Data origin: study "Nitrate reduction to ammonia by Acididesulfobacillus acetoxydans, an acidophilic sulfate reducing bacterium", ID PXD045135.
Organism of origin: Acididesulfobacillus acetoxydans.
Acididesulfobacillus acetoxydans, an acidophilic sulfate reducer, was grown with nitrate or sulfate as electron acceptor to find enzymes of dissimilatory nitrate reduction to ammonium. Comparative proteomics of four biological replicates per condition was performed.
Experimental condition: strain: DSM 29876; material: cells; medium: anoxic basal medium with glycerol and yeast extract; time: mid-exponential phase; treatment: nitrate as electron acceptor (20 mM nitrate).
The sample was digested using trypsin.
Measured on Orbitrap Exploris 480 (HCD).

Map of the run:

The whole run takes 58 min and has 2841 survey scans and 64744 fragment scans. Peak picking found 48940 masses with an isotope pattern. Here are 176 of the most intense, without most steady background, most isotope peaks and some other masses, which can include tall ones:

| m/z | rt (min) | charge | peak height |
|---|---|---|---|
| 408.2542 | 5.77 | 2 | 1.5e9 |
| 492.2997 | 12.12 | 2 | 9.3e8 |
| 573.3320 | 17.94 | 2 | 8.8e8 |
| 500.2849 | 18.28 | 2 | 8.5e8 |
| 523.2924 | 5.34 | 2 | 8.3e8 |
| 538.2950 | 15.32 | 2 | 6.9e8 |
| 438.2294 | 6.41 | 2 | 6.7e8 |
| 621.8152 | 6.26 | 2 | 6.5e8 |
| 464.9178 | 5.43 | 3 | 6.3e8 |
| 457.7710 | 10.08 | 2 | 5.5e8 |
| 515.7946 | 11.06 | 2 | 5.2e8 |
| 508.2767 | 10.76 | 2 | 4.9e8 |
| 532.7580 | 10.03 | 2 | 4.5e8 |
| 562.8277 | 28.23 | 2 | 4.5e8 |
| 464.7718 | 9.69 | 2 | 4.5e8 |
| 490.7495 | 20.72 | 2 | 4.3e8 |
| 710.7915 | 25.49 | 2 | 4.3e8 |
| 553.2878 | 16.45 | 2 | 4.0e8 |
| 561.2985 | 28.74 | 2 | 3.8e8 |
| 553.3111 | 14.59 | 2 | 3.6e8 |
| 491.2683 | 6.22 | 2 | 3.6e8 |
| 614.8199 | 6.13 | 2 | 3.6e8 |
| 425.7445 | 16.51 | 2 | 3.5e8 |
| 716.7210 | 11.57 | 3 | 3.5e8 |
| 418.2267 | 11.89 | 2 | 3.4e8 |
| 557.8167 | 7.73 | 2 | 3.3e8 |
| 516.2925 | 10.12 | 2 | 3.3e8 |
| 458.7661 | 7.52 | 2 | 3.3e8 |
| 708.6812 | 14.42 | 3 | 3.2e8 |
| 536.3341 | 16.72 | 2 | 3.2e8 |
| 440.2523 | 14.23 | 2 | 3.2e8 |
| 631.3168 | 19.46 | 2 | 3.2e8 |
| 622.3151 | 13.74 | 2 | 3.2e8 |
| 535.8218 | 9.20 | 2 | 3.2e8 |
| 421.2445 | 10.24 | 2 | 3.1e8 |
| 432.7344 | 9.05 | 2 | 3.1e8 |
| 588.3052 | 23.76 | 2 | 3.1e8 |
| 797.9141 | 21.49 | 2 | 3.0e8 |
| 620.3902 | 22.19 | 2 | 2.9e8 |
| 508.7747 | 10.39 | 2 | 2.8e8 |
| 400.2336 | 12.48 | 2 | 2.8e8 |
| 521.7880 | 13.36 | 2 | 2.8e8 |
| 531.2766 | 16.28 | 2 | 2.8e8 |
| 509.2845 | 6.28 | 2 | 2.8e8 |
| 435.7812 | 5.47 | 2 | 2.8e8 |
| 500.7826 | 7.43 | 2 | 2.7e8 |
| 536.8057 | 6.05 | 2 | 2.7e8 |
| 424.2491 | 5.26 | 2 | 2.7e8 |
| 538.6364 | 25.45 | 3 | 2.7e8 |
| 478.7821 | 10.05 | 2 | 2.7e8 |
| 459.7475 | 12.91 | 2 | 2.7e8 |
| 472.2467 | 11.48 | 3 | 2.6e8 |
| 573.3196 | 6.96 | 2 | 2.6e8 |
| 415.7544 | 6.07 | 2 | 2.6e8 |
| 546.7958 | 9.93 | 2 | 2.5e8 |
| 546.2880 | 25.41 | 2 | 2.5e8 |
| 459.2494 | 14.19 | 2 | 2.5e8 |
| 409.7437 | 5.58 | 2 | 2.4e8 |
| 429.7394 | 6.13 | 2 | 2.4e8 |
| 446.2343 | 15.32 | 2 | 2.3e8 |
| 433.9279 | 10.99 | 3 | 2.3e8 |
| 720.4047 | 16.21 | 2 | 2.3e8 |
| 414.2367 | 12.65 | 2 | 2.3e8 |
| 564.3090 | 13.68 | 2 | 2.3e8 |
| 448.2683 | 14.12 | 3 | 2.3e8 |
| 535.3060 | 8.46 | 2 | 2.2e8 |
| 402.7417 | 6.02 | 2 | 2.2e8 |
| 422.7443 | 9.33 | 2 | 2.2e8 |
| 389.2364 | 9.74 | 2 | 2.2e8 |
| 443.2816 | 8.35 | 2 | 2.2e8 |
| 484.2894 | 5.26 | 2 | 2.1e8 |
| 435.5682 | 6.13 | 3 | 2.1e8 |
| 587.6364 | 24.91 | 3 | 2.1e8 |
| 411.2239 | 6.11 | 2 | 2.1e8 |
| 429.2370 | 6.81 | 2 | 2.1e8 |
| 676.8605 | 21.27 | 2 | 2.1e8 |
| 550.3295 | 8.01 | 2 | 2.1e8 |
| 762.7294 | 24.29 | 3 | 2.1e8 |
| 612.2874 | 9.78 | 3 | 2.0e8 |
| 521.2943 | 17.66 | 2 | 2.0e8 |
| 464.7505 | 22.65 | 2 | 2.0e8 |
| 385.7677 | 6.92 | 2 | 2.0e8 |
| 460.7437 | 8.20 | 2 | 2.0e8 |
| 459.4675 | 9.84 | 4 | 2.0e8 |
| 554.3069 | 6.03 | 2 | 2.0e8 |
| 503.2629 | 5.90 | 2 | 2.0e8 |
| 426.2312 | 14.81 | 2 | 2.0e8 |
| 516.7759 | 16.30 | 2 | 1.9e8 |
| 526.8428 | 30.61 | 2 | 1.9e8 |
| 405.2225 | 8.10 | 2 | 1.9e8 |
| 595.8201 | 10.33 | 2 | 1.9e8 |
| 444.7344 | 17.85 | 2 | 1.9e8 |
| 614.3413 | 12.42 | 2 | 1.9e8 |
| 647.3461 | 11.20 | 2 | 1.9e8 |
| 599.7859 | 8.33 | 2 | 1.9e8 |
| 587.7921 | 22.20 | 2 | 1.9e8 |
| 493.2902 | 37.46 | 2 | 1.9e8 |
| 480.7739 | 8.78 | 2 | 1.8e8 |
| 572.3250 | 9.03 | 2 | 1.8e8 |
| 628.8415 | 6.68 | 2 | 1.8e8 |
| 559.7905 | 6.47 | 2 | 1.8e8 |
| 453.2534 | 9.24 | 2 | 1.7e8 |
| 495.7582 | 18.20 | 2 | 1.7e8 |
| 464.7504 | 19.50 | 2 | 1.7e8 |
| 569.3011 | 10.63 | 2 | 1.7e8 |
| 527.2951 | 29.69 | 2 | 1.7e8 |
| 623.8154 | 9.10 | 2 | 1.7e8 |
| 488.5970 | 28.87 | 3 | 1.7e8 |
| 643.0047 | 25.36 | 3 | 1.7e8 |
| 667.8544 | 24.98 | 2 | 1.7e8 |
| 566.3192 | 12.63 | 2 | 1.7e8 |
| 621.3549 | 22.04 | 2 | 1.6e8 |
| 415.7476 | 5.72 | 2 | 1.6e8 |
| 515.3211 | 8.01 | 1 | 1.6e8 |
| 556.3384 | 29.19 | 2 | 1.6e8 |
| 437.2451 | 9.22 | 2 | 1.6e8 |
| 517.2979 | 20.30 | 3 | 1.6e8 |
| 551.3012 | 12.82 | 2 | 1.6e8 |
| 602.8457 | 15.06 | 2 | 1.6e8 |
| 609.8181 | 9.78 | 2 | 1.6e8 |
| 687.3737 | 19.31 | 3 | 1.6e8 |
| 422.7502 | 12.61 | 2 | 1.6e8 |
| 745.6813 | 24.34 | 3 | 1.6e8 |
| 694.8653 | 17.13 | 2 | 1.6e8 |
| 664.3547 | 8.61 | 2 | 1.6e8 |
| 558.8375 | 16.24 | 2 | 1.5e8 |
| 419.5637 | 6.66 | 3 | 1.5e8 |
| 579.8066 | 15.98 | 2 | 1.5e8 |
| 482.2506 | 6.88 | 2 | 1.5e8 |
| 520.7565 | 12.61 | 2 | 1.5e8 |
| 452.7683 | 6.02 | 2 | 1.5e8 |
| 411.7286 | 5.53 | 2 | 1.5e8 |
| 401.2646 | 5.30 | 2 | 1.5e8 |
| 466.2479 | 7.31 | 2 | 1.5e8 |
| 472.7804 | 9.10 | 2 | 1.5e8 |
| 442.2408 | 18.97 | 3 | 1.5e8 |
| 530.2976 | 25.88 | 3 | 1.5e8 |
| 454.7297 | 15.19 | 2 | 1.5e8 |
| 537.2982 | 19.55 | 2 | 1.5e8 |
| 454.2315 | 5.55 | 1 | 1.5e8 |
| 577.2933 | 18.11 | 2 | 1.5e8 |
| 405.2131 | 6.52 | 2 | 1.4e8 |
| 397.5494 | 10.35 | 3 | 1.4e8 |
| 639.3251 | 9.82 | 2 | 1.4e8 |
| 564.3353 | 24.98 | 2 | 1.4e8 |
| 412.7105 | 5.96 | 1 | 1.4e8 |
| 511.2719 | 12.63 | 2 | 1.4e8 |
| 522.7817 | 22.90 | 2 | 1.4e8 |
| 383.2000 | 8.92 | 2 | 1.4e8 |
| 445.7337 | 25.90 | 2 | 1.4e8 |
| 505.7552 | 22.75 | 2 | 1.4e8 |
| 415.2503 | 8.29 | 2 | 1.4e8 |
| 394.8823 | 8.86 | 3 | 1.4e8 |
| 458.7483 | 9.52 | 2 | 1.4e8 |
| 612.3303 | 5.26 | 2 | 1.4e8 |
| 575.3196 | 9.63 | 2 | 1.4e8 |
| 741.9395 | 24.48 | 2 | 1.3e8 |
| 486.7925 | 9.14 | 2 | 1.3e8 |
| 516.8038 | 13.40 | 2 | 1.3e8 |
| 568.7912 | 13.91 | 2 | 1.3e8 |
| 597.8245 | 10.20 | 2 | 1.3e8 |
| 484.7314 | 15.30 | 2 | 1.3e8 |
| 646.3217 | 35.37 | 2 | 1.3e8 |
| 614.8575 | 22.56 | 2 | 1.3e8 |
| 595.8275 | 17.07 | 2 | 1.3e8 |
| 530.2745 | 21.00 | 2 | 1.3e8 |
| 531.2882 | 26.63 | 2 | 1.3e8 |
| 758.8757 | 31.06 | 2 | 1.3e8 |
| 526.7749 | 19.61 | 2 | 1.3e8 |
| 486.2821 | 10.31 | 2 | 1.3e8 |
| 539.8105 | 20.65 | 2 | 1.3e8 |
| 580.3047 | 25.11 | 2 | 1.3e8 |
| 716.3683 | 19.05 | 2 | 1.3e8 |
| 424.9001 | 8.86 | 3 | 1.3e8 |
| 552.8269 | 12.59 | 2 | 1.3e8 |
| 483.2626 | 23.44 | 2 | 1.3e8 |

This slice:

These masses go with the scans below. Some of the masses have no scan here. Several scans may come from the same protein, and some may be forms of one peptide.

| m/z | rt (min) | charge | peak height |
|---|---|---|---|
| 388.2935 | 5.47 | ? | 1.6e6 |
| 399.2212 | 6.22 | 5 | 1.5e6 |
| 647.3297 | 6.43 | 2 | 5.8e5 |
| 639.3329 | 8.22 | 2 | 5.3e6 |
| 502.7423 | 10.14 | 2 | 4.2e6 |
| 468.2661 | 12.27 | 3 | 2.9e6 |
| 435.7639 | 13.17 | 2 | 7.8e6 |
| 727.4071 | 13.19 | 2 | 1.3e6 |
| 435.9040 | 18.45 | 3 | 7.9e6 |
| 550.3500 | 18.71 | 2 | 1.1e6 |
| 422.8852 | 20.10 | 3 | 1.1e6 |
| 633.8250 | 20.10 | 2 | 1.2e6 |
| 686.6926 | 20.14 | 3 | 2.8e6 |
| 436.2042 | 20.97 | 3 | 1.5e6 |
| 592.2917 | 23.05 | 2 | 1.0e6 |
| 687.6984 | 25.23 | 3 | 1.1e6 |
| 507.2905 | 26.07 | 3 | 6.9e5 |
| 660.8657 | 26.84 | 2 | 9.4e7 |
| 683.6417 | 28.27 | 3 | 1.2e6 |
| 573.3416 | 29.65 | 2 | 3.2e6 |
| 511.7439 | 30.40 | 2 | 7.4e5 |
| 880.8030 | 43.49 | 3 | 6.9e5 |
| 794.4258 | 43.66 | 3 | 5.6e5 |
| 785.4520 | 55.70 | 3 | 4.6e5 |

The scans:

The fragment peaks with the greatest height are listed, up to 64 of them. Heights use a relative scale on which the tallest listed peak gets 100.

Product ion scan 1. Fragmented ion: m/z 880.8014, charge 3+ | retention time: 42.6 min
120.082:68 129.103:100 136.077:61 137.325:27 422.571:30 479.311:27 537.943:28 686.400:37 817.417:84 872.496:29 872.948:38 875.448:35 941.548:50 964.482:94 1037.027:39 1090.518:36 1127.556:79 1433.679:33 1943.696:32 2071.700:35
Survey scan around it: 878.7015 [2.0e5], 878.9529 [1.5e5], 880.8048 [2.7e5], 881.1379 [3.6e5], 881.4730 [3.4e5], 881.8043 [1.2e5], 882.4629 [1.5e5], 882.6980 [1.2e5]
Proposed peptide: MKIVDVLAAPGLTGFYFDDQQAIK (60%)
Source protein: methylaspartate ammonia-lyase (DEACI_0128, A0A8S0WDS4), if the peptide is right
Fragment annotation: imm. F at 120.082, y1-H2O at 129.103, imm. Y at 136.077, b6 at 686.400, y7 at 817.417, b9 at 941.548, y8 at 964.482, y9 at 1127.556

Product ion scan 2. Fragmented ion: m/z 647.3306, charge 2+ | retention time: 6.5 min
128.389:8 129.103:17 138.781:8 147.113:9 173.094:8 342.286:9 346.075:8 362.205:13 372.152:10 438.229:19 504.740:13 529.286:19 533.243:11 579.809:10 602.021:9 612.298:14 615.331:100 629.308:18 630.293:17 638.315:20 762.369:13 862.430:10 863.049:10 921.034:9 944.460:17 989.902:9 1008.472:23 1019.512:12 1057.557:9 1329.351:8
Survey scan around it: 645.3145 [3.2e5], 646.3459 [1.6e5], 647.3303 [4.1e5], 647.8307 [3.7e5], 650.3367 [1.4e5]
Proposed peptide: ATIM(+15.99)VERDSQK (99%)
Source protein: GTPase Era (era, A0A8S0W5U0)
Fragment annotation: y1-H2O at 129.103, y1 at 147.113, b2 at 173.094, y3 at 362.205, y8^2 at 504.740, y5-H2O at 615.331, precursor-H2O^2 at 638.315, y6 at 762.369, y8 at 1008.472, y9-CH4SO at 1057.557

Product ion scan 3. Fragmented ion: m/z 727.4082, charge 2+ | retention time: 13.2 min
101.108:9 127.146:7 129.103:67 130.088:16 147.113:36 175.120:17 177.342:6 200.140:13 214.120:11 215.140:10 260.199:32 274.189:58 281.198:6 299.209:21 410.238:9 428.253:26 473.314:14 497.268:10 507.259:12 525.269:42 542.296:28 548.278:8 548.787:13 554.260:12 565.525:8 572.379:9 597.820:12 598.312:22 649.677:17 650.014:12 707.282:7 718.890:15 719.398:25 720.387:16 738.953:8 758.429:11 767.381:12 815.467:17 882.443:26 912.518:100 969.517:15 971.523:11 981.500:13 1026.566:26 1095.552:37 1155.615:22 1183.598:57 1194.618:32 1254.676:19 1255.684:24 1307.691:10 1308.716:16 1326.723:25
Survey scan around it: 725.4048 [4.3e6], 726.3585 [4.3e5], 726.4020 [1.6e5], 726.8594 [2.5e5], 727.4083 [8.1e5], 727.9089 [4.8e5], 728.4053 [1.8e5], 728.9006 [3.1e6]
Proposed peptide: KAVENPGGEVNVLK (99%)
Source protein: Acetyltransferase (DEACI_2429, A0A8S0WZ05)
Fragment annotation: a1 at 101.108, y1-H2O at 129.103, y1-NH3 at 130.088, y1 at 147.113, b2 at 200.140, VN internal at 214.120, y2 at 260.199, b3-H2O at 281.198, b3 at 299.209, b4-H2O at 410.238, b4 at 428.253, y4 at 473.314, b5-NH3 at 525.269, b5 at 542.296, b11^2 at 548.278, PGGEVN internal at 554.260, y5 at 572.379, b12^2 at 597.820, precursor-NH3^2 at 718.890, precursor-NH3^2 iso1 at 719.398, y8 at 815.467, b9 at 882.443, y9 at 912.518, b10 at 981.500, y10 at 1026.566, b11 at 1095.552, y11 at 1155.615, b12 at 1194.618, y12 at 1254.676, y12 iso1 at 1255.684, b13 at 1307.691

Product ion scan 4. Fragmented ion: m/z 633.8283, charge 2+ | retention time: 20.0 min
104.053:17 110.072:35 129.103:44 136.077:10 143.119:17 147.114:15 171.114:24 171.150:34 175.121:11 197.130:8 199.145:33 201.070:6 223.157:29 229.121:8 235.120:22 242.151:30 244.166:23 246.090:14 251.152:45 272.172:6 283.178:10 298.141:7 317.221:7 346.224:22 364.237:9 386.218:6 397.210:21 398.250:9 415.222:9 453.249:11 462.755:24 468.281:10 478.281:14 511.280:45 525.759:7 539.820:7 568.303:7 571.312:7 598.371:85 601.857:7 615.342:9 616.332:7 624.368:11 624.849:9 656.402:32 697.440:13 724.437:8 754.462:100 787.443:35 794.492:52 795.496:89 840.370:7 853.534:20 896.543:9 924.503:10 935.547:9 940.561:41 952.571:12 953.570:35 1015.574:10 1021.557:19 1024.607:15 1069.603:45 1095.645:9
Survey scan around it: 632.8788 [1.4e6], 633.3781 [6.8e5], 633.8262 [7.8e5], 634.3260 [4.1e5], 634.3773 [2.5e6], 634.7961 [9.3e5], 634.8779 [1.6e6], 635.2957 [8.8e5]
Proposed peptide: MNPHMPLEGLK (99%)
Source protein: CaiB/baiF CoA-transferase protein C7orf10 homolog (DEACI_1916, A0A8S0WFQ5)
Fragment annotation: imm. M at 104.053, imm. H at 110.072, y1-H2O at 129.103, y1 at 147.114, b2 at 246.090, y3 at 317.221, y8^2 at 462.755, y9^2 at 511.280, y10^2 at 568.303, y6 at 656.402, y7 at 787.443, y8 at 924.503, y9 at 1021.557
Likely interfering peptide: VVESVGVPVQVR [z=2] - y1 at 175.121, b2 at 199.145, b4 at 415.222, b6 at 571.312, y5 at 598.371, y6 at 697.440, y7 at 754.462, y8 at 853.534, y9 at 940.561, y10 at 1069.603

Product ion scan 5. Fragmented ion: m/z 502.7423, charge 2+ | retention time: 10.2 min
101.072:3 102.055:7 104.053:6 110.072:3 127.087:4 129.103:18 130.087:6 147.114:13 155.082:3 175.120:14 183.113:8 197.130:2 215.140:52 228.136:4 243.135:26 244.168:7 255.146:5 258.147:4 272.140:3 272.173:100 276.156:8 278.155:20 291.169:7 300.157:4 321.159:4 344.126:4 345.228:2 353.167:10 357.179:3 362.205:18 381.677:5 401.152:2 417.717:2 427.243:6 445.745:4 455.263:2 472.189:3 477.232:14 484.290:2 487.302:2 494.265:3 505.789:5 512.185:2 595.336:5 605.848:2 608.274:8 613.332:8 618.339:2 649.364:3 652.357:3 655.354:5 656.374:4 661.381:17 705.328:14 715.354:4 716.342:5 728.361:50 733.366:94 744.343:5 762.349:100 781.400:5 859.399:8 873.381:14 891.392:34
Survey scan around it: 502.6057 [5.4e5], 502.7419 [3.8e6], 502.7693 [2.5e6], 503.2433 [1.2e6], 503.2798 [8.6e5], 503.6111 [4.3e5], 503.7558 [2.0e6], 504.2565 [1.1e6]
Proposed peptide: IEGPMDAGSK (99%)
Source protein: methylaspartate ammonia-lyase (DEACI_0128, A0A8S0WDS4)
Fragment annotation: imm. E at 102.055, imm. M at 104.053, GP-CO internal at 127.087, y1-H2O at 129.103, y1-NH3 at 130.087, y1 at 147.114, GP internal at 155.082, a2 at 215.140, b2 at 243.135, y3 at 291.169, b3 at 300.157, PMD internal at 344.126, y7^2 at 353.167, y4 at 362.205, y8^2 at 381.677, GPMD internal at 401.152, PMDAG internal at 472.189, y5 at 477.232, y6 at 608.274, y7 at 705.328, y8-H2O at 744.343, y8 at 762.349, y9-H2O at 873.381, y9 at 891.392

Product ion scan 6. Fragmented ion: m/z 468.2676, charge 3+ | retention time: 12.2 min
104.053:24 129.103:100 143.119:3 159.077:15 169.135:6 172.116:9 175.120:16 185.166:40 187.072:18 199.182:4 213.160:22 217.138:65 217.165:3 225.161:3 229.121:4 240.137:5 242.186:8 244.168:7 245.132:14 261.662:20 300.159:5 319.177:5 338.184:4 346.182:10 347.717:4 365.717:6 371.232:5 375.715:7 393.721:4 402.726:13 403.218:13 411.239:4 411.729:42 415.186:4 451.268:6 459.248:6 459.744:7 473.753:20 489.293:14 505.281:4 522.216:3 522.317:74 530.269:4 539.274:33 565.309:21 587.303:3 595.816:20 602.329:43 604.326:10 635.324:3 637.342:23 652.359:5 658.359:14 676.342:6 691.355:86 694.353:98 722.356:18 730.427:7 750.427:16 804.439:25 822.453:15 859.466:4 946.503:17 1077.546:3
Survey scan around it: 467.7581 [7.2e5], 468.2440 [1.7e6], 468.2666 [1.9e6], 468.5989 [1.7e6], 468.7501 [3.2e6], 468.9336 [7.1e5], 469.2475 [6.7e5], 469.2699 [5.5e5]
Proposed peptide: VLIMSEKPQTTR (99%)
Source protein: GTPase Era (era, A0A8S0W5U0)
Fragment annotation: imm. M at 104.053, y1 at 175.120, a2 at 185.166, b2 at 213.160, y6^2 at 365.717, y8^2 at 473.753, y4 at 505.281, y9-H2O^2 at 530.269, y9^2 at 539.274, y10-NH3^2 at 587.303, y10^2 at 595.816, y5 at 602.329, y11^2 at 652.359, y6 at 730.427, y7 at 859.466, y8 at 946.503, y9 at 1077.546

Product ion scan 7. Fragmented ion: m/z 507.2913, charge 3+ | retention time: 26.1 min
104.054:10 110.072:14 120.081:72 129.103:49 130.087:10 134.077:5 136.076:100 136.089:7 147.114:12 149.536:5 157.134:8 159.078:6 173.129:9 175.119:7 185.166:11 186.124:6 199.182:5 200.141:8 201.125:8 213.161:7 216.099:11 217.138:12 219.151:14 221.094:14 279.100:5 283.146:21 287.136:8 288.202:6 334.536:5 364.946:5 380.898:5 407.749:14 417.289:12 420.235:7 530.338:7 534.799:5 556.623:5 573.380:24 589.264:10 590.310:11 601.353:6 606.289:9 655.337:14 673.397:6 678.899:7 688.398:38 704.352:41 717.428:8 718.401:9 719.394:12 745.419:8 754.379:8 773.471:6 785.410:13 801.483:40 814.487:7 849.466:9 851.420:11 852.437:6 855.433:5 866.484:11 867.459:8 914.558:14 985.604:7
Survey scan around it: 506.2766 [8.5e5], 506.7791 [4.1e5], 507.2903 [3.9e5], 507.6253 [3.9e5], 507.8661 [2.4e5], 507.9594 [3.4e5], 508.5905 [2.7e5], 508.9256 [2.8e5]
Proposed peptide: YGVSQAILDGVAKAK (99%)
Source protein: methylaspartate ammonia-lyase (DEACI_0128, A0A8S0WDS4)
Fragment annotation: y1-H2O at 129.103, y1-NH3 at 130.087, imm. Y at 136.076, y1 at 147.114, y2-H2O at 200.141, y2-NH3 at 201.125, b2 at 221.094, SQA internal at 287.136, y4 at 417.289, y6 at 573.380, b6-NH3 at 589.264, b6 at 606.289, y14^2 at 678.899, y7 at 688.398, y8 at 801.483, y9 at 914.558, y10 at 985.604

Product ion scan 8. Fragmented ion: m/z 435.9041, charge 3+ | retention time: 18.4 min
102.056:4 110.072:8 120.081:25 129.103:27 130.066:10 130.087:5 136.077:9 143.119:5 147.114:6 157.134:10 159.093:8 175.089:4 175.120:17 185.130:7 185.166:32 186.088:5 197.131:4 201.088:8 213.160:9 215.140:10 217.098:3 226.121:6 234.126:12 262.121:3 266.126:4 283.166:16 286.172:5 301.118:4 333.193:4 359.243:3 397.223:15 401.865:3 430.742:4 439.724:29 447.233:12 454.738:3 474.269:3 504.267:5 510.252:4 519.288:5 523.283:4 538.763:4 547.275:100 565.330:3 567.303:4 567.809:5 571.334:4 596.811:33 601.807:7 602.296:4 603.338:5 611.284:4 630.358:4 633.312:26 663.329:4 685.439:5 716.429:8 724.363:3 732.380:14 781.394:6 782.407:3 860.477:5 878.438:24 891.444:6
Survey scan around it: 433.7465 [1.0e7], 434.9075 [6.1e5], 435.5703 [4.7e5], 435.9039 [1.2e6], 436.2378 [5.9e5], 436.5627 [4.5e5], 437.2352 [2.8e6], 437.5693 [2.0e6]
Proposed peptide: LVGQDLDSFRR (99%)
Source protein: methylaspartate ammonia-lyase (DEACI_0128, A0A8S0WDS4)
Fragment annotation: imm. F at 120.081, y1 at 175.120, a2 at 185.166, GQ internal at 186.088, b2 at 213.160, y4^2 at 283.166, GQD internal at 301.118, y6^2 at 397.223, y7^2 at 454.738, y8-NH3^2 at 510.252, y9-NH3^2 at 538.763, y9^2 at 547.275, y4 at 565.330, y10^2 at 596.811, y5-NH3 at 663.329, b7-NH3 at 724.363, y7-NH3 at 891.444
Likely interfering peptide: NFANKVWNASR [z=3] - b2 at 262.121, y3 at 333.193, y4 at 447.233, y5 at 633.312, y6 at 732.380, y7 at 860.477

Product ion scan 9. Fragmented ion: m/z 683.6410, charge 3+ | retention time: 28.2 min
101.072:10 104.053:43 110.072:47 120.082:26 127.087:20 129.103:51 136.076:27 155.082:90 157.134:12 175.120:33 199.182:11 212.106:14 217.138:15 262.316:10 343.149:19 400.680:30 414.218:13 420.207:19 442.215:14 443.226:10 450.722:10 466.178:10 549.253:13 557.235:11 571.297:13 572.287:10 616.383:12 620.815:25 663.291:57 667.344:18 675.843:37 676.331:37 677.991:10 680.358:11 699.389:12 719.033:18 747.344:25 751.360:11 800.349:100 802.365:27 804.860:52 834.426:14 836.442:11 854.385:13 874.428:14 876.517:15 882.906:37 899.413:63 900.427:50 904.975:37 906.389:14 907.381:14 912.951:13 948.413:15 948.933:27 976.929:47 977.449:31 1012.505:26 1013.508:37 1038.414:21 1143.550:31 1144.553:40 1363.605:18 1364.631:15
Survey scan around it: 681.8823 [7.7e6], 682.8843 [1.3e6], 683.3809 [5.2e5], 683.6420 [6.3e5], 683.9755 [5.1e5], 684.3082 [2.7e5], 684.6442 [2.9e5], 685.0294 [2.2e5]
Proposed peptide: PGMGVDEGYMIVHNEMNR (99%)
Source protein: methylaspartate ammonia-lyase (DEACI_0128, A0A8S0WDS4)
Fragment annotation: imm. M at 104.053, imm. H at 110.072, a2 at 127.087, imm. Y at 136.076, b2 at 155.082, y1 at 175.120, b4 at 343.149, y6^2 at 400.680, a5 at 414.218, y3 at 420.207, b5 at 442.215, y4 at 549.253, b6 at 557.235, y9^2 at 572.287, y5 at 663.291, y6 at 800.349, y7 at 899.413, b9 at 906.389, y8 at 1012.505, y9 at 1143.550, y9 iso1 at 1144.553

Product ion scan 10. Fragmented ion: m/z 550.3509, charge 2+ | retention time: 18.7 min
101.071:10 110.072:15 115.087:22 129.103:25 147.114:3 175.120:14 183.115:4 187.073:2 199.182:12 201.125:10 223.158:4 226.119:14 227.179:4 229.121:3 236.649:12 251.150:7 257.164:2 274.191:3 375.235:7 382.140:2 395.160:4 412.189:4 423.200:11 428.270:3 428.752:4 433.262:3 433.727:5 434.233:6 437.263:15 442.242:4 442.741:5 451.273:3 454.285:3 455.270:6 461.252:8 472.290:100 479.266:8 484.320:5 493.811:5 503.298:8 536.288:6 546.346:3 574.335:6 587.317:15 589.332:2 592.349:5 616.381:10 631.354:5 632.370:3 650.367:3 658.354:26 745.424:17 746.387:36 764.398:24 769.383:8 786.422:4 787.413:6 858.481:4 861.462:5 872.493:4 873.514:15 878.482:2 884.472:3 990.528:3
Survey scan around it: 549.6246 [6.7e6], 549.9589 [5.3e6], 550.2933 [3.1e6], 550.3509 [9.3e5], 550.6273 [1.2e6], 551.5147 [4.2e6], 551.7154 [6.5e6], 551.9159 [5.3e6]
Proposed peptide: LLKEIGSLAR (99%)
Source protein: GTPase Era (era, A0A8S0W5U0)
Fragment annotation: y1 at 175.120, a2 at 199.182, b2 at 227.179, y4-H2O at 428.270, y8-NH3^2 at 428.752, y8^2 at 437.263, b9-H2O^2 at 454.285, b4 at 484.320, y9^2 at 493.811, y5 at 503.298, y6 at 616.381, y7 at 745.424, y8 at 873.514
Likely interfering peptide: EVLHIGDPQADPTVR [z=3] - b2 at 229.121, y2 at 274.191, y3 at 375.235, y4 at 472.290, b4 at 479.266, y5 at 587.317, b5 at 592.349, y6 at 658.354, b7 at 764.398

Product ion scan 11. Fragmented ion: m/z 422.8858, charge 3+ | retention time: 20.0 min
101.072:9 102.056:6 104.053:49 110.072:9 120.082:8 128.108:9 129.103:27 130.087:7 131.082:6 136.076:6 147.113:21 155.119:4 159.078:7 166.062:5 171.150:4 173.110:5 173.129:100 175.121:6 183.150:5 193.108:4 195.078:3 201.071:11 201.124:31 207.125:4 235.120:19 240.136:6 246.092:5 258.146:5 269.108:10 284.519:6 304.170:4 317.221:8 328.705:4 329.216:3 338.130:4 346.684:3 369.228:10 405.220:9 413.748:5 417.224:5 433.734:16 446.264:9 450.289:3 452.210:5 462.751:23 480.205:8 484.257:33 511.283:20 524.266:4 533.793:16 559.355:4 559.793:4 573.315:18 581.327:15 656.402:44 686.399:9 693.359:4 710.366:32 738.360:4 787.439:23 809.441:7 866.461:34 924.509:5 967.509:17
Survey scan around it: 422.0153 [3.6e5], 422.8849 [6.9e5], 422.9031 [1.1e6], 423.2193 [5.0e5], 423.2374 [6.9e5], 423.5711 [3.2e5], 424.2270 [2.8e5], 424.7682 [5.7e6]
Same neutral mass as scan 4, in a different charge state and at about the same time. The peaks in common include that scan's b2, y1, y3, y6, y7, y8, y8^2 and y9^2.
Proposed peptide: MNPHMPLEGLK (99%)
Source protein: CaiB/baiF CoA-transferase protein C7orf10 homolog (DEACI_1916, A0A8S0WFQ5)
Fragment annotation: imm. E at 102.056, imm. M at 104.053, imm. H at 110.072, y1-H2O at 129.103, y1-NH3 at 130.087, y1 at 147.113, b2 at 246.092, y3 at 317.221, y6^2 at 328.705, y4 at 446.264, a4 at 452.210, y8^2 at 462.751, b4 at 480.205, y9^2 at 511.283, y10-NH3^2 at 559.793, y6 at 656.402, y7 at 787.439, y8 at 924.509
Likely interfering peptide: TVVTGVEMFRK [z=3] - b2 at 201.124, y3 at 450.289, y4 at 581.327, y5 at 710.366, y6 at 809.441, y7 at 866.461, y8 at 967.509

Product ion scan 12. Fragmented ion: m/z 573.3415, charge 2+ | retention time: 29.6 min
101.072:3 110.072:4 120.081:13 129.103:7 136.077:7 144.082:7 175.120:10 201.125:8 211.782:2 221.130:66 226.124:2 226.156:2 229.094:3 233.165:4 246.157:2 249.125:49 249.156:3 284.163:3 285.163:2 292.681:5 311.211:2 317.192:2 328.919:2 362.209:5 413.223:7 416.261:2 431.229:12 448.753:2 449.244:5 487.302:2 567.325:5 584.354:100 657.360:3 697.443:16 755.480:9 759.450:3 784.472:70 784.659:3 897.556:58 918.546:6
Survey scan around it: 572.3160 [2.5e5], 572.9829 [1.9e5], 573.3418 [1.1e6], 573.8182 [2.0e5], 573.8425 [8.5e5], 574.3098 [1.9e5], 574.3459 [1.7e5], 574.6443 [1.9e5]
Proposed peptide: TFISLPAGIAR (99%)
Source protein: DedA protein (DEACI_1904, A0A8S0X509)
Fragment annotation: imm. F at 120.081, y1 at 175.120, IS internal at 201.125, a2 at 221.130, y2 at 246.157, b2 at 249.125, y6-NH3^2 at 284.163, y6^2 at 292.681, b3 at 362.209, y4 at 416.261, b4-H2O at 431.229, b4 at 449.244, y5 at 487.302, y6-NH3 at 567.325, y6 at 584.354, y7 at 697.443, y8 at 784.472, y9 at 897.556

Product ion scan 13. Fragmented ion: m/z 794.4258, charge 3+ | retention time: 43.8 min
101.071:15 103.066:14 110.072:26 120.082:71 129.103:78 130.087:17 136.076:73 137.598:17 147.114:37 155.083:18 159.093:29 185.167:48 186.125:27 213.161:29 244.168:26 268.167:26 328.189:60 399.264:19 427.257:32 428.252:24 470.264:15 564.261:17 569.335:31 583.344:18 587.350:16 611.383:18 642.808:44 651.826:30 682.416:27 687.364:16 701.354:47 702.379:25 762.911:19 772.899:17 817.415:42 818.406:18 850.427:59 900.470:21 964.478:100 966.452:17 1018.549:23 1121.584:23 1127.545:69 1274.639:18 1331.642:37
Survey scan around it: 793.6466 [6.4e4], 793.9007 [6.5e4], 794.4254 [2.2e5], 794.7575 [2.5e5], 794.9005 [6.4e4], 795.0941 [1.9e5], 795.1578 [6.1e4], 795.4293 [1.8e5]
Proposed peptide: IVDVLAAPGLTGFYFDDQQAIK (99%)
Source protein: methylaspartate ammonia-lyase (DEACI_0128, A0A8S0WDS4)
Fragment annotation: imm. Q at 101.071, imm. F at 120.082, y1-H2O at 129.103, y1-NH3 at 130.087, imm. Y at 136.076, y1 at 147.114, PG internal at 155.083, a2 at 185.167, b2 at 213.161, PGL internal at 268.167, b3 at 328.189, a4 at 399.264, b4 at 427.257, y5 at 587.350, b6 at 611.383, b7 at 682.416, y6 at 702.379, y7 at 817.415, y15^2 at 850.427, y8 at 964.478, y19-H2O^2 at 1018.549, y9 at 1127.545, y11 at 1331.642

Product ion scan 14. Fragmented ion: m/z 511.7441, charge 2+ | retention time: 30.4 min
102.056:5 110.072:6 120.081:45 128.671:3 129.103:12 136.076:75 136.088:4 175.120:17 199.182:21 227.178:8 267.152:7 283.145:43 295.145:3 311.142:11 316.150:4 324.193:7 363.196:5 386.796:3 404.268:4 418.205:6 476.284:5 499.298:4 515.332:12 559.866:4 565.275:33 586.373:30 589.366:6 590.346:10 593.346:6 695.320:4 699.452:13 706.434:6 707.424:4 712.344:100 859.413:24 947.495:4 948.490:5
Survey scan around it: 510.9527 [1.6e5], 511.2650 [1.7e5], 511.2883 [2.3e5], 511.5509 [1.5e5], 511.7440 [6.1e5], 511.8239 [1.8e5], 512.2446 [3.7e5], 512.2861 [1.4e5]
Proposed peptide: YFFFNER (99%)
Source protein: DedA protein (DEACI_1904, A0A8S0X509)
Fragment annotation: imm. E at 102.056, imm. F at 120.081, imm. Y at 136.076, y1 at 175.120, FF-CO internal at 267.152, y4^2 at 283.145, FF internal at 295.145, b2 at 311.142, y3 at 418.205, y4 at 565.275, y5-NH3 at 695.320, y5 at 712.344, y6 at 859.413

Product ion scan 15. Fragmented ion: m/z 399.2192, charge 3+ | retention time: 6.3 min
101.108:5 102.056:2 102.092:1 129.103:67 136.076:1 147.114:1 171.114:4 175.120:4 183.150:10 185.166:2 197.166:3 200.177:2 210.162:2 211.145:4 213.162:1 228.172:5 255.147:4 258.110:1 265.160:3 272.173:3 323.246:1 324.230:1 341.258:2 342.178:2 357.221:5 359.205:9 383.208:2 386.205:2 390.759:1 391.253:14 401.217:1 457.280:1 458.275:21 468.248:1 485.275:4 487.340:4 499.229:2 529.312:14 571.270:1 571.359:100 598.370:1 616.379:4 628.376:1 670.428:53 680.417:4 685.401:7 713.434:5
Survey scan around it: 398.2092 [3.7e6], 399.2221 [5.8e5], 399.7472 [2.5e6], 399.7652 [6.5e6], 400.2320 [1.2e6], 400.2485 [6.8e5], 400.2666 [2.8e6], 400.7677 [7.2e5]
Proposed peptide: unidentified
Some peaks fit a peptide that may have been co-isolated: KVLVSPR [z=2] - y1 at 175.120, b2 at 228.172, y2 at 272.173, b3 at 341.258, y3 at 359.205, y4 at 458.275, y5 at 571.359, y6 at 670.428

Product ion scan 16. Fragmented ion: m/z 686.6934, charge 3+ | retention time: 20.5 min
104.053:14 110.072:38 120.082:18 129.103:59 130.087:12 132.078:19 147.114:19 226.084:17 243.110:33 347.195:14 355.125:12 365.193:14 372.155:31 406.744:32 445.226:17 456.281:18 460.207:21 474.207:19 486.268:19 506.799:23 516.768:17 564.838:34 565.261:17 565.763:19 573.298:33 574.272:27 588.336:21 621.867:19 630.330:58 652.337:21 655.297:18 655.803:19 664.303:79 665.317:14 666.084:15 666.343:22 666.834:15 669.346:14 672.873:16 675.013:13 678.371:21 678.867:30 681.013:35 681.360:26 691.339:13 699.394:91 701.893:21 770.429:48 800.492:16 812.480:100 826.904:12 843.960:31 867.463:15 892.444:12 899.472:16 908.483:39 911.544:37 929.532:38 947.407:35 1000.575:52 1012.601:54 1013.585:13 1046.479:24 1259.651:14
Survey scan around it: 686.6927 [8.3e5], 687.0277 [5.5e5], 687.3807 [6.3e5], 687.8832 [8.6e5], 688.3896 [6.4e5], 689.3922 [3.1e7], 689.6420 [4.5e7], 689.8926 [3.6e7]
Proposed peptide: NQEFHSGFVTVIGRPNAGK (99%)
Source protein: GTPase Era (era, A0A8S0W5U0)
Fragment annotation: imm. H at 110.072, imm. F at 120.082, y1-H2O at 129.103, y1-NH3 at 130.087, y1 at 147.114, b2-NH3 at 226.084, b2 at 243.110, b3-NH3 at 355.125, b3 at 372.155, y8^2 at 406.744, y9^2 at 456.281, b8^2 at 474.207, y5 at 486.268, y10^2 at 506.799, b10-H2O^2 at 565.261, b10-H2O^2 iso1 at 565.763, b10^2 at 574.272, precursor-NH3^3 at 681.013, y7 at 699.394, y14^2 at 701.893, y15^2 at 770.429, y8 at 812.480, b15-NH3^2 at 826.904, y16^2 at 843.960, b16^2 at 892.444, y17-H2O^2 at 899.472, y17^2 at 908.483, y9 at 911.544, b8 at 947.407, y10 at 1012.601, b9 at 1046.479
Likely interfering peptide: MNKAELVAAVAEK [z=2] - y3 at 347.195, b4 at 445.226, y6 at 588.336, y8 at 800.492, y9 at 929.532, y10 at 1000.575

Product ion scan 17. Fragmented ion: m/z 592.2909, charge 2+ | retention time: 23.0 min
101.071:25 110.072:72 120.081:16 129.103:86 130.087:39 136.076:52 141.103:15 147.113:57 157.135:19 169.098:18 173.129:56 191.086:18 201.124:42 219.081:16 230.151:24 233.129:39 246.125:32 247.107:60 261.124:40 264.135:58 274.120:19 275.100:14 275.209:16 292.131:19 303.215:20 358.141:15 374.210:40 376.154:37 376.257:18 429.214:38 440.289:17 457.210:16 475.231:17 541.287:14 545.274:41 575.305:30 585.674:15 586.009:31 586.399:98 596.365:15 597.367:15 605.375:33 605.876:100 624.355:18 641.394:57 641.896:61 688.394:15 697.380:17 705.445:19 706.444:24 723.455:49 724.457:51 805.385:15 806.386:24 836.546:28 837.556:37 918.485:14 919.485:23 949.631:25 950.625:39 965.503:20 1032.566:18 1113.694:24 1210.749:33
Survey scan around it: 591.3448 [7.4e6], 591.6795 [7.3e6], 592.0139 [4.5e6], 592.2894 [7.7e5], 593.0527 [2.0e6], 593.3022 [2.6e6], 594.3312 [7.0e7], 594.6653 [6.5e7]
Proposed peptide: M(+15.99)ANYLGELEK (90%)
Source protein: methylaspartate ammonia-lyase (DEACI_0128, A0A8S0WDS4)
Fragment annotation: y1-H2O at 129.103, y1-NH3 at 130.087, imm. Y at 136.076, y1 at 147.113, a2 at 191.086, b2 at 219.081, b5-CH4SO at 545.274, y5 at 575.305, y6 at 688.394, y8 at 965.503
Likely interfering peptide: QYTVAPYLIHPLTKK [z=3] - y2 at 275.209, b2 at 292.131, y3 at 376.257, y5 at 586.399, y6 at 723.455, y8 at 949.631

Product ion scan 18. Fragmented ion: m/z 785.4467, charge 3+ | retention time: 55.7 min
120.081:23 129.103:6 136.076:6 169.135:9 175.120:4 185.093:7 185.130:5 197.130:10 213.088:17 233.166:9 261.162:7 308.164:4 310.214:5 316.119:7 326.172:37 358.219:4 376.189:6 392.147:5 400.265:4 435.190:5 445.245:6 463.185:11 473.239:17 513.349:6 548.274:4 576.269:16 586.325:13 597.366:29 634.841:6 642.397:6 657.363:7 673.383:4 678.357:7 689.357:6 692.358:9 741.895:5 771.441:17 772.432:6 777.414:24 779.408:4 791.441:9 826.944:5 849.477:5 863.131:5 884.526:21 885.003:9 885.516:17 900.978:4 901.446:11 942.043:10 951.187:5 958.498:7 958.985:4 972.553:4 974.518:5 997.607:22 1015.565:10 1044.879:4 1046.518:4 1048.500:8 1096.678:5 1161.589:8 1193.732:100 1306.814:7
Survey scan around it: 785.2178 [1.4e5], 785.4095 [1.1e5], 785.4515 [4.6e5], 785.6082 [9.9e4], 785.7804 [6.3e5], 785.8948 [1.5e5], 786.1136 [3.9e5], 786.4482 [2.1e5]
Proposed peptide: DPLFLAEDFIPVILEEIRPK (98%)
Source protein: methylaspartate ammonia-lyase (DEACI_0128, A0A8S0WDS4)
Fragment annotation: imm. F at 120.081, y1-H2O at 129.103, PV-CO internal at 169.135, a2 at 185.093, LA internal at 185.130, PV internal at 197.130, b2 at 213.088, LF-CO internal at 233.166, LF internal at 261.162, b3-H2O at 308.164, IPV internal at 310.214, b3 at 326.172, DFI internal at 376.189, EDF internal at 392.147, y3 at 400.265, a4 at 445.245, AEDF internal at 463.185, b4 at 473.239, y4 at 513.349, b5 at 586.325, y10^2 at 597.366, y5 at 642.397, b6 at 657.363, y6 at 771.441, y14^2 at 849.477, y7 at 884.526, y15^2 at 885.003, b8 at 901.446, y8 at 997.607, b9 at 1048.500, y9 at 1096.678, b10 at 1161.589, y10 at 1193.732, y11 at 1306.814

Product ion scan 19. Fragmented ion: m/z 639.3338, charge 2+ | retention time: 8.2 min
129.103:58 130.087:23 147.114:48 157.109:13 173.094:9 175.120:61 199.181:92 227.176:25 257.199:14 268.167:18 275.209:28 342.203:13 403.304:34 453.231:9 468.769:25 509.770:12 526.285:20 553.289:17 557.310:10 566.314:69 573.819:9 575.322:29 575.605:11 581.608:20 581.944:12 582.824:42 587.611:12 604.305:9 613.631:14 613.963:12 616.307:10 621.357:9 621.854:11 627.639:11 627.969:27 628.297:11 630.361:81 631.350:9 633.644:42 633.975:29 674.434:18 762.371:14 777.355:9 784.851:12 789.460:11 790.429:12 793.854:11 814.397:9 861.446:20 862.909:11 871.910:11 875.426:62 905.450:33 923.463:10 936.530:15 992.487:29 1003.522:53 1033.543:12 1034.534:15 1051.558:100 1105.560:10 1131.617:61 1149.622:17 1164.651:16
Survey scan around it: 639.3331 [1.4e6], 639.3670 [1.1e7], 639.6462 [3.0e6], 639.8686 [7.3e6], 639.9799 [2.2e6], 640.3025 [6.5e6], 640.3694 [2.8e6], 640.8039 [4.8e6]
Relative to scan 2, this peptide measures about 15.99 Da lighter. The peaks in common include scan 2's b2, y1 and y6. Shifted by that mass: scan 2's y8 to 992.487.
Proposed peptide: ATIMVERDSQK (90%)
Source protein: GTPase Era (era, A0A8S0W5U0)
Fragment annotation: y1-H2O at 129.103, y1-NH3 at 130.087, y1 at 147.114, b2 at 173.094, b3-H2O at 268.167, y9^2 at 553.289, y5-NH3 at 616.307, y6 at 762.371, y7 at 861.446, y8 at 992.487
Likely interfering peptide: IIDFDRDKKK [z=2] - b2 at 227.176, y2 at 275.209, b3 at 342.203, y3 at 403.304, y5 at 674.434, y6 at 789.460, b7 at 875.426, y7 at 936.530, b8 at 1003.522, y8 at 1051.558, b9 at 1131.617

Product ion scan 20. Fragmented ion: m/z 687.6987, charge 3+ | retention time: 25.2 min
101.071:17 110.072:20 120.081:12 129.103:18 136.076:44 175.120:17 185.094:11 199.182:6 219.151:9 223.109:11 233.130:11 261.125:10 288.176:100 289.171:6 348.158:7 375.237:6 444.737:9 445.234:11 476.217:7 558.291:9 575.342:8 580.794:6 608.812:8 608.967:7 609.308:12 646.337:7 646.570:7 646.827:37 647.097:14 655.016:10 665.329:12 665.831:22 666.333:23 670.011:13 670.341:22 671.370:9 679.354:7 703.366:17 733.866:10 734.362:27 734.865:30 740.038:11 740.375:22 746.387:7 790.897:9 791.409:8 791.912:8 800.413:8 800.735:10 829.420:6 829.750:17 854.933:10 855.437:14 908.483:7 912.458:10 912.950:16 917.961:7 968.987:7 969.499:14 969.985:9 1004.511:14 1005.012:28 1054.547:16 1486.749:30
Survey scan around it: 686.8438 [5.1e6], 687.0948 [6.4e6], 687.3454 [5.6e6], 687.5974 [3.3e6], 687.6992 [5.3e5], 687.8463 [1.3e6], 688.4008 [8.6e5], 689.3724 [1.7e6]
Proposed peptide: VFQAMGRPELIEDPRFR (60%)
Source protein: CaiB/baiF CoA-transferase protein C7orf10 homolog (DEACI_1916, A0A8S0WFQ5), if the peptide is right
Fragment annotation: imm. Q at 101.071, imm. F at 120.081, y1 at 175.120, a2 at 219.151, y4^2 at 288.176, y4 at 575.342, b13-H2O^2 at 734.865, b13 at 1486.749

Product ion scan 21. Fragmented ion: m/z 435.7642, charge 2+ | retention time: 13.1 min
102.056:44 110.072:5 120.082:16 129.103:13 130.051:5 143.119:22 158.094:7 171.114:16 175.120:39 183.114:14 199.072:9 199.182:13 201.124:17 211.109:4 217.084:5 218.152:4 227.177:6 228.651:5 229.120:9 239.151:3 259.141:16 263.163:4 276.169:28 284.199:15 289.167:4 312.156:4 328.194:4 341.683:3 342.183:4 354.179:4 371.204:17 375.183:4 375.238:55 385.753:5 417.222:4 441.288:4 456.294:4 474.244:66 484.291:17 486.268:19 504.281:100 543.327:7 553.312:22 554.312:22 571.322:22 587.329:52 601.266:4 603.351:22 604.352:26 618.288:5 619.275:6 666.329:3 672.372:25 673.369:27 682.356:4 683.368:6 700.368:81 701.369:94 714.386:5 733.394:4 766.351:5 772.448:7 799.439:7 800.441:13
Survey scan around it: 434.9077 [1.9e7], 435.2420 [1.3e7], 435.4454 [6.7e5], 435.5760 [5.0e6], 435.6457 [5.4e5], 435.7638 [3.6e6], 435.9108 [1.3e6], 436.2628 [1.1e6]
Proposed peptide: GIIIGQGGR (85%)
Source protein: GTPase Era (era, A0A8S0W5U0)
Fragment annotation: a2 at 143.119, y1-NH3 at 158.094, b2 at 171.114, y1 at 175.120, b3 at 284.199, y3 at 289.167, y4 at 417.222, y5 at 474.244, y6 at 587.329
Likely interfering peptide: VRDLSEVEVTR [z=3] - y2 at 276.169, b3 at 371.204, y3 at 375.238, b4 at 484.291, y4 at 504.281, b5 at 571.322, y5 at 603.351, b6 at 700.368, b7 at 799.439

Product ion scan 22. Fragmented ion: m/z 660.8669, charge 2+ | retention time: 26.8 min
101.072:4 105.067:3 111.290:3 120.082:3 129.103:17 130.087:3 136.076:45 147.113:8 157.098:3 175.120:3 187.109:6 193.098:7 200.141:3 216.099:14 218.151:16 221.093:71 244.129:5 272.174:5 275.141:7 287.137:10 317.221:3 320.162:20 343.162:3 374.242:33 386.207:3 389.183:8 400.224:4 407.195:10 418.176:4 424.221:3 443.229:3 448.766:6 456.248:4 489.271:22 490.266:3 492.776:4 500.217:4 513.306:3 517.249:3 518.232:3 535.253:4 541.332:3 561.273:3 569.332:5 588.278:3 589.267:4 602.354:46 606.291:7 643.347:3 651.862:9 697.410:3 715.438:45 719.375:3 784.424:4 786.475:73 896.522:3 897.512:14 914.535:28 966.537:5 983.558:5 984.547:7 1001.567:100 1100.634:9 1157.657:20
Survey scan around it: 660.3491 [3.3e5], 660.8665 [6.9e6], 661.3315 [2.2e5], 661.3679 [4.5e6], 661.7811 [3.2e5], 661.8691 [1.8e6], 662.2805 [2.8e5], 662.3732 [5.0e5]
Relative to scan 7, the neutral mass is about 199.13 Da lighter. Recurring here: that scan's b2, b6 and y1. Shifted by that mass: scan 7's y4 to 218.151 (y2 here), y6 to 374.242 (y4 here), y7 to 489.271 (y5 here), y8 to 602.354 (y6 here), y9 to 715.438 (y7 here).
Proposed peptide: YGVSQAILDGVAK (99%)
Source protein: methylaspartate ammonia-lyase (DEACI_0128, A0A8S0WDS4)
Fragment annotation: imm. Q at 101.072, y1-H2O at 129.103, y1-NH3 at 130.087, imm. Y at 136.076, y1 at 147.113, GV internal at 157.098, VS internal at 187.109, a2 at 193.098, y2-H2O at 200.141, SQ internal at 216.099, y2 at 218.151, b2 at 221.093, GVS internal at 244.129, SQA internal at 287.137, y3 at 317.221, b3 at 320.162, DGVA internal at 343.162, y4 at 374.242, VSQA internal at 386.207, b4-H2O at 389.183, SQAI internal at 400.224, b4 at 407.195, y9-H2O^2 at 448.766, y5 at 489.271, y10-NH3^2 at 492.776, b5-NH3 at 518.232, b5 at 535.253, b6-H2O at 588.278, b6-NH3 at 589.267, y6 at 602.354, b6 at 606.291, precursor-H2O^2 at 651.862, y7 at 715.438, b7 at 719.375, y8 at 786.475, y9-H2O at 896.522, y9-NH3 at 897.512, y9 at 914.535, y10-H2O at 983.558, y10-NH3 at 984.547, y10 at 1001.567, y11 at 1100.634, y12 at 1157.657

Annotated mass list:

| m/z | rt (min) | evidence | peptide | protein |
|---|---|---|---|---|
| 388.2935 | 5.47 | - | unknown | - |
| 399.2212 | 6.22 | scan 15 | unknown | - |
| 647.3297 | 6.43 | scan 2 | ATIM(+15.99)VERDSQK | era |
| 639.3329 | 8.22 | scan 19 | ATIMVERDSQK | era |
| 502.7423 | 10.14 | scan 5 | IEGPMDAGSK | methylaspartate ammonia-lyase (A0A8S0WDS4) |
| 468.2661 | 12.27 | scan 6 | VLIMSEKPQTTR | era |
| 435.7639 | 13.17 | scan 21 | GIIIGQGGR | era |
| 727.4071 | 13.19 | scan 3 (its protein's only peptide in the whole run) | KAVENPGGEVNVLK | Acetyltransferase (A0A8S0WZ05) (rests on one peptide) |
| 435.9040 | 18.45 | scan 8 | LVGQDLDSFRR | methylaspartate ammonia-lyase (A0A8S0WDS4) |
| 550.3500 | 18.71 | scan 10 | LLKEIGSLAR | era |
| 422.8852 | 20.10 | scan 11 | MNPHMPLEGLK | CaiB/baiF CoA-transferase protein C7orf10 homolog (A0A8S0WFQ5) |
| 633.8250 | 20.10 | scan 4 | MNPHMPLEGLK | CaiB/baiF CoA-transferase protein C7orf10 homolog (A0A8S0WFQ5) |
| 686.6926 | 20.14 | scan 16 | NQEFHSGFVTVIGRPNAGK | era |
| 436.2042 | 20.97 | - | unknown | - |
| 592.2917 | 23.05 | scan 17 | M(+15.99)ANYLGELEK | methylaspartate ammonia-lyase (A0A8S0WDS4) |
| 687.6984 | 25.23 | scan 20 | VFQAMGRPELIEDPRFR (uncertain) | CaiB/baiF CoA-transferase protein C7orf10 homolog (A0A8S0WFQ5), if the peptide is right |
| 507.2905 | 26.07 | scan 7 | YGVSQAILDGVAKAK | methylaspartate ammonia-lyase (A0A8S0WDS4) |
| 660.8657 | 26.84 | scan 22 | YGVSQAILDGVAK | methylaspartate ammonia-lyase (A0A8S0WDS4) |
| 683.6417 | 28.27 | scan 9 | PGMGVDEGYMIVHNEMNR | methylaspartate ammonia-lyase (A0A8S0WDS4) |
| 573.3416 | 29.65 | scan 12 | TFISLPAGIAR | DedA protein (A0A8S0X509) |
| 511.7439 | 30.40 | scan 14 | YFFFNER | DedA protein (A0A8S0X509) |
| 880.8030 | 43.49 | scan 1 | MKIVDVLAAPGLTGFYFDDQQAIK (uncertain) | methylaspartate ammonia-lyase (A0A8S0WDS4), if the peptide is right |
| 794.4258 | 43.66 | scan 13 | IVDVLAAPGLTGFYFDDQQAIK | methylaspartate ammonia-lyase (A0A8S0WDS4) |
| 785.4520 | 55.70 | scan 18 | DPLFLAEDFIPVILEEIRPK | methylaspartate ammonia-lyase (A0A8S0WDS4) |

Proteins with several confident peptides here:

- Scans 2, 6, 10, 16, 19 and 21: 5 peptides of GTPase Era (era, A0A8S0W5U0). These scans cover residues 7-25, 37-48 and 235-264 of its 300 residues.
- Scans 5, 7, 8, 9, 13, 17, 18 and 22: 8 peptides of methylaspartate ammonia-lyase (DEACI_0128, A0A8S0WDS4). These scans cover residues 3-24, 81-111, 133-147, 254-263, 272-281 and 387-404 of its 425 residues. Scan 1 may belong here too.
- Scans 12 and 14: 2 peptides of DedA protein (DEACI_1904, A0A8S0X509). These scans cover residues 93-99 and 127-137 of its 203 residues.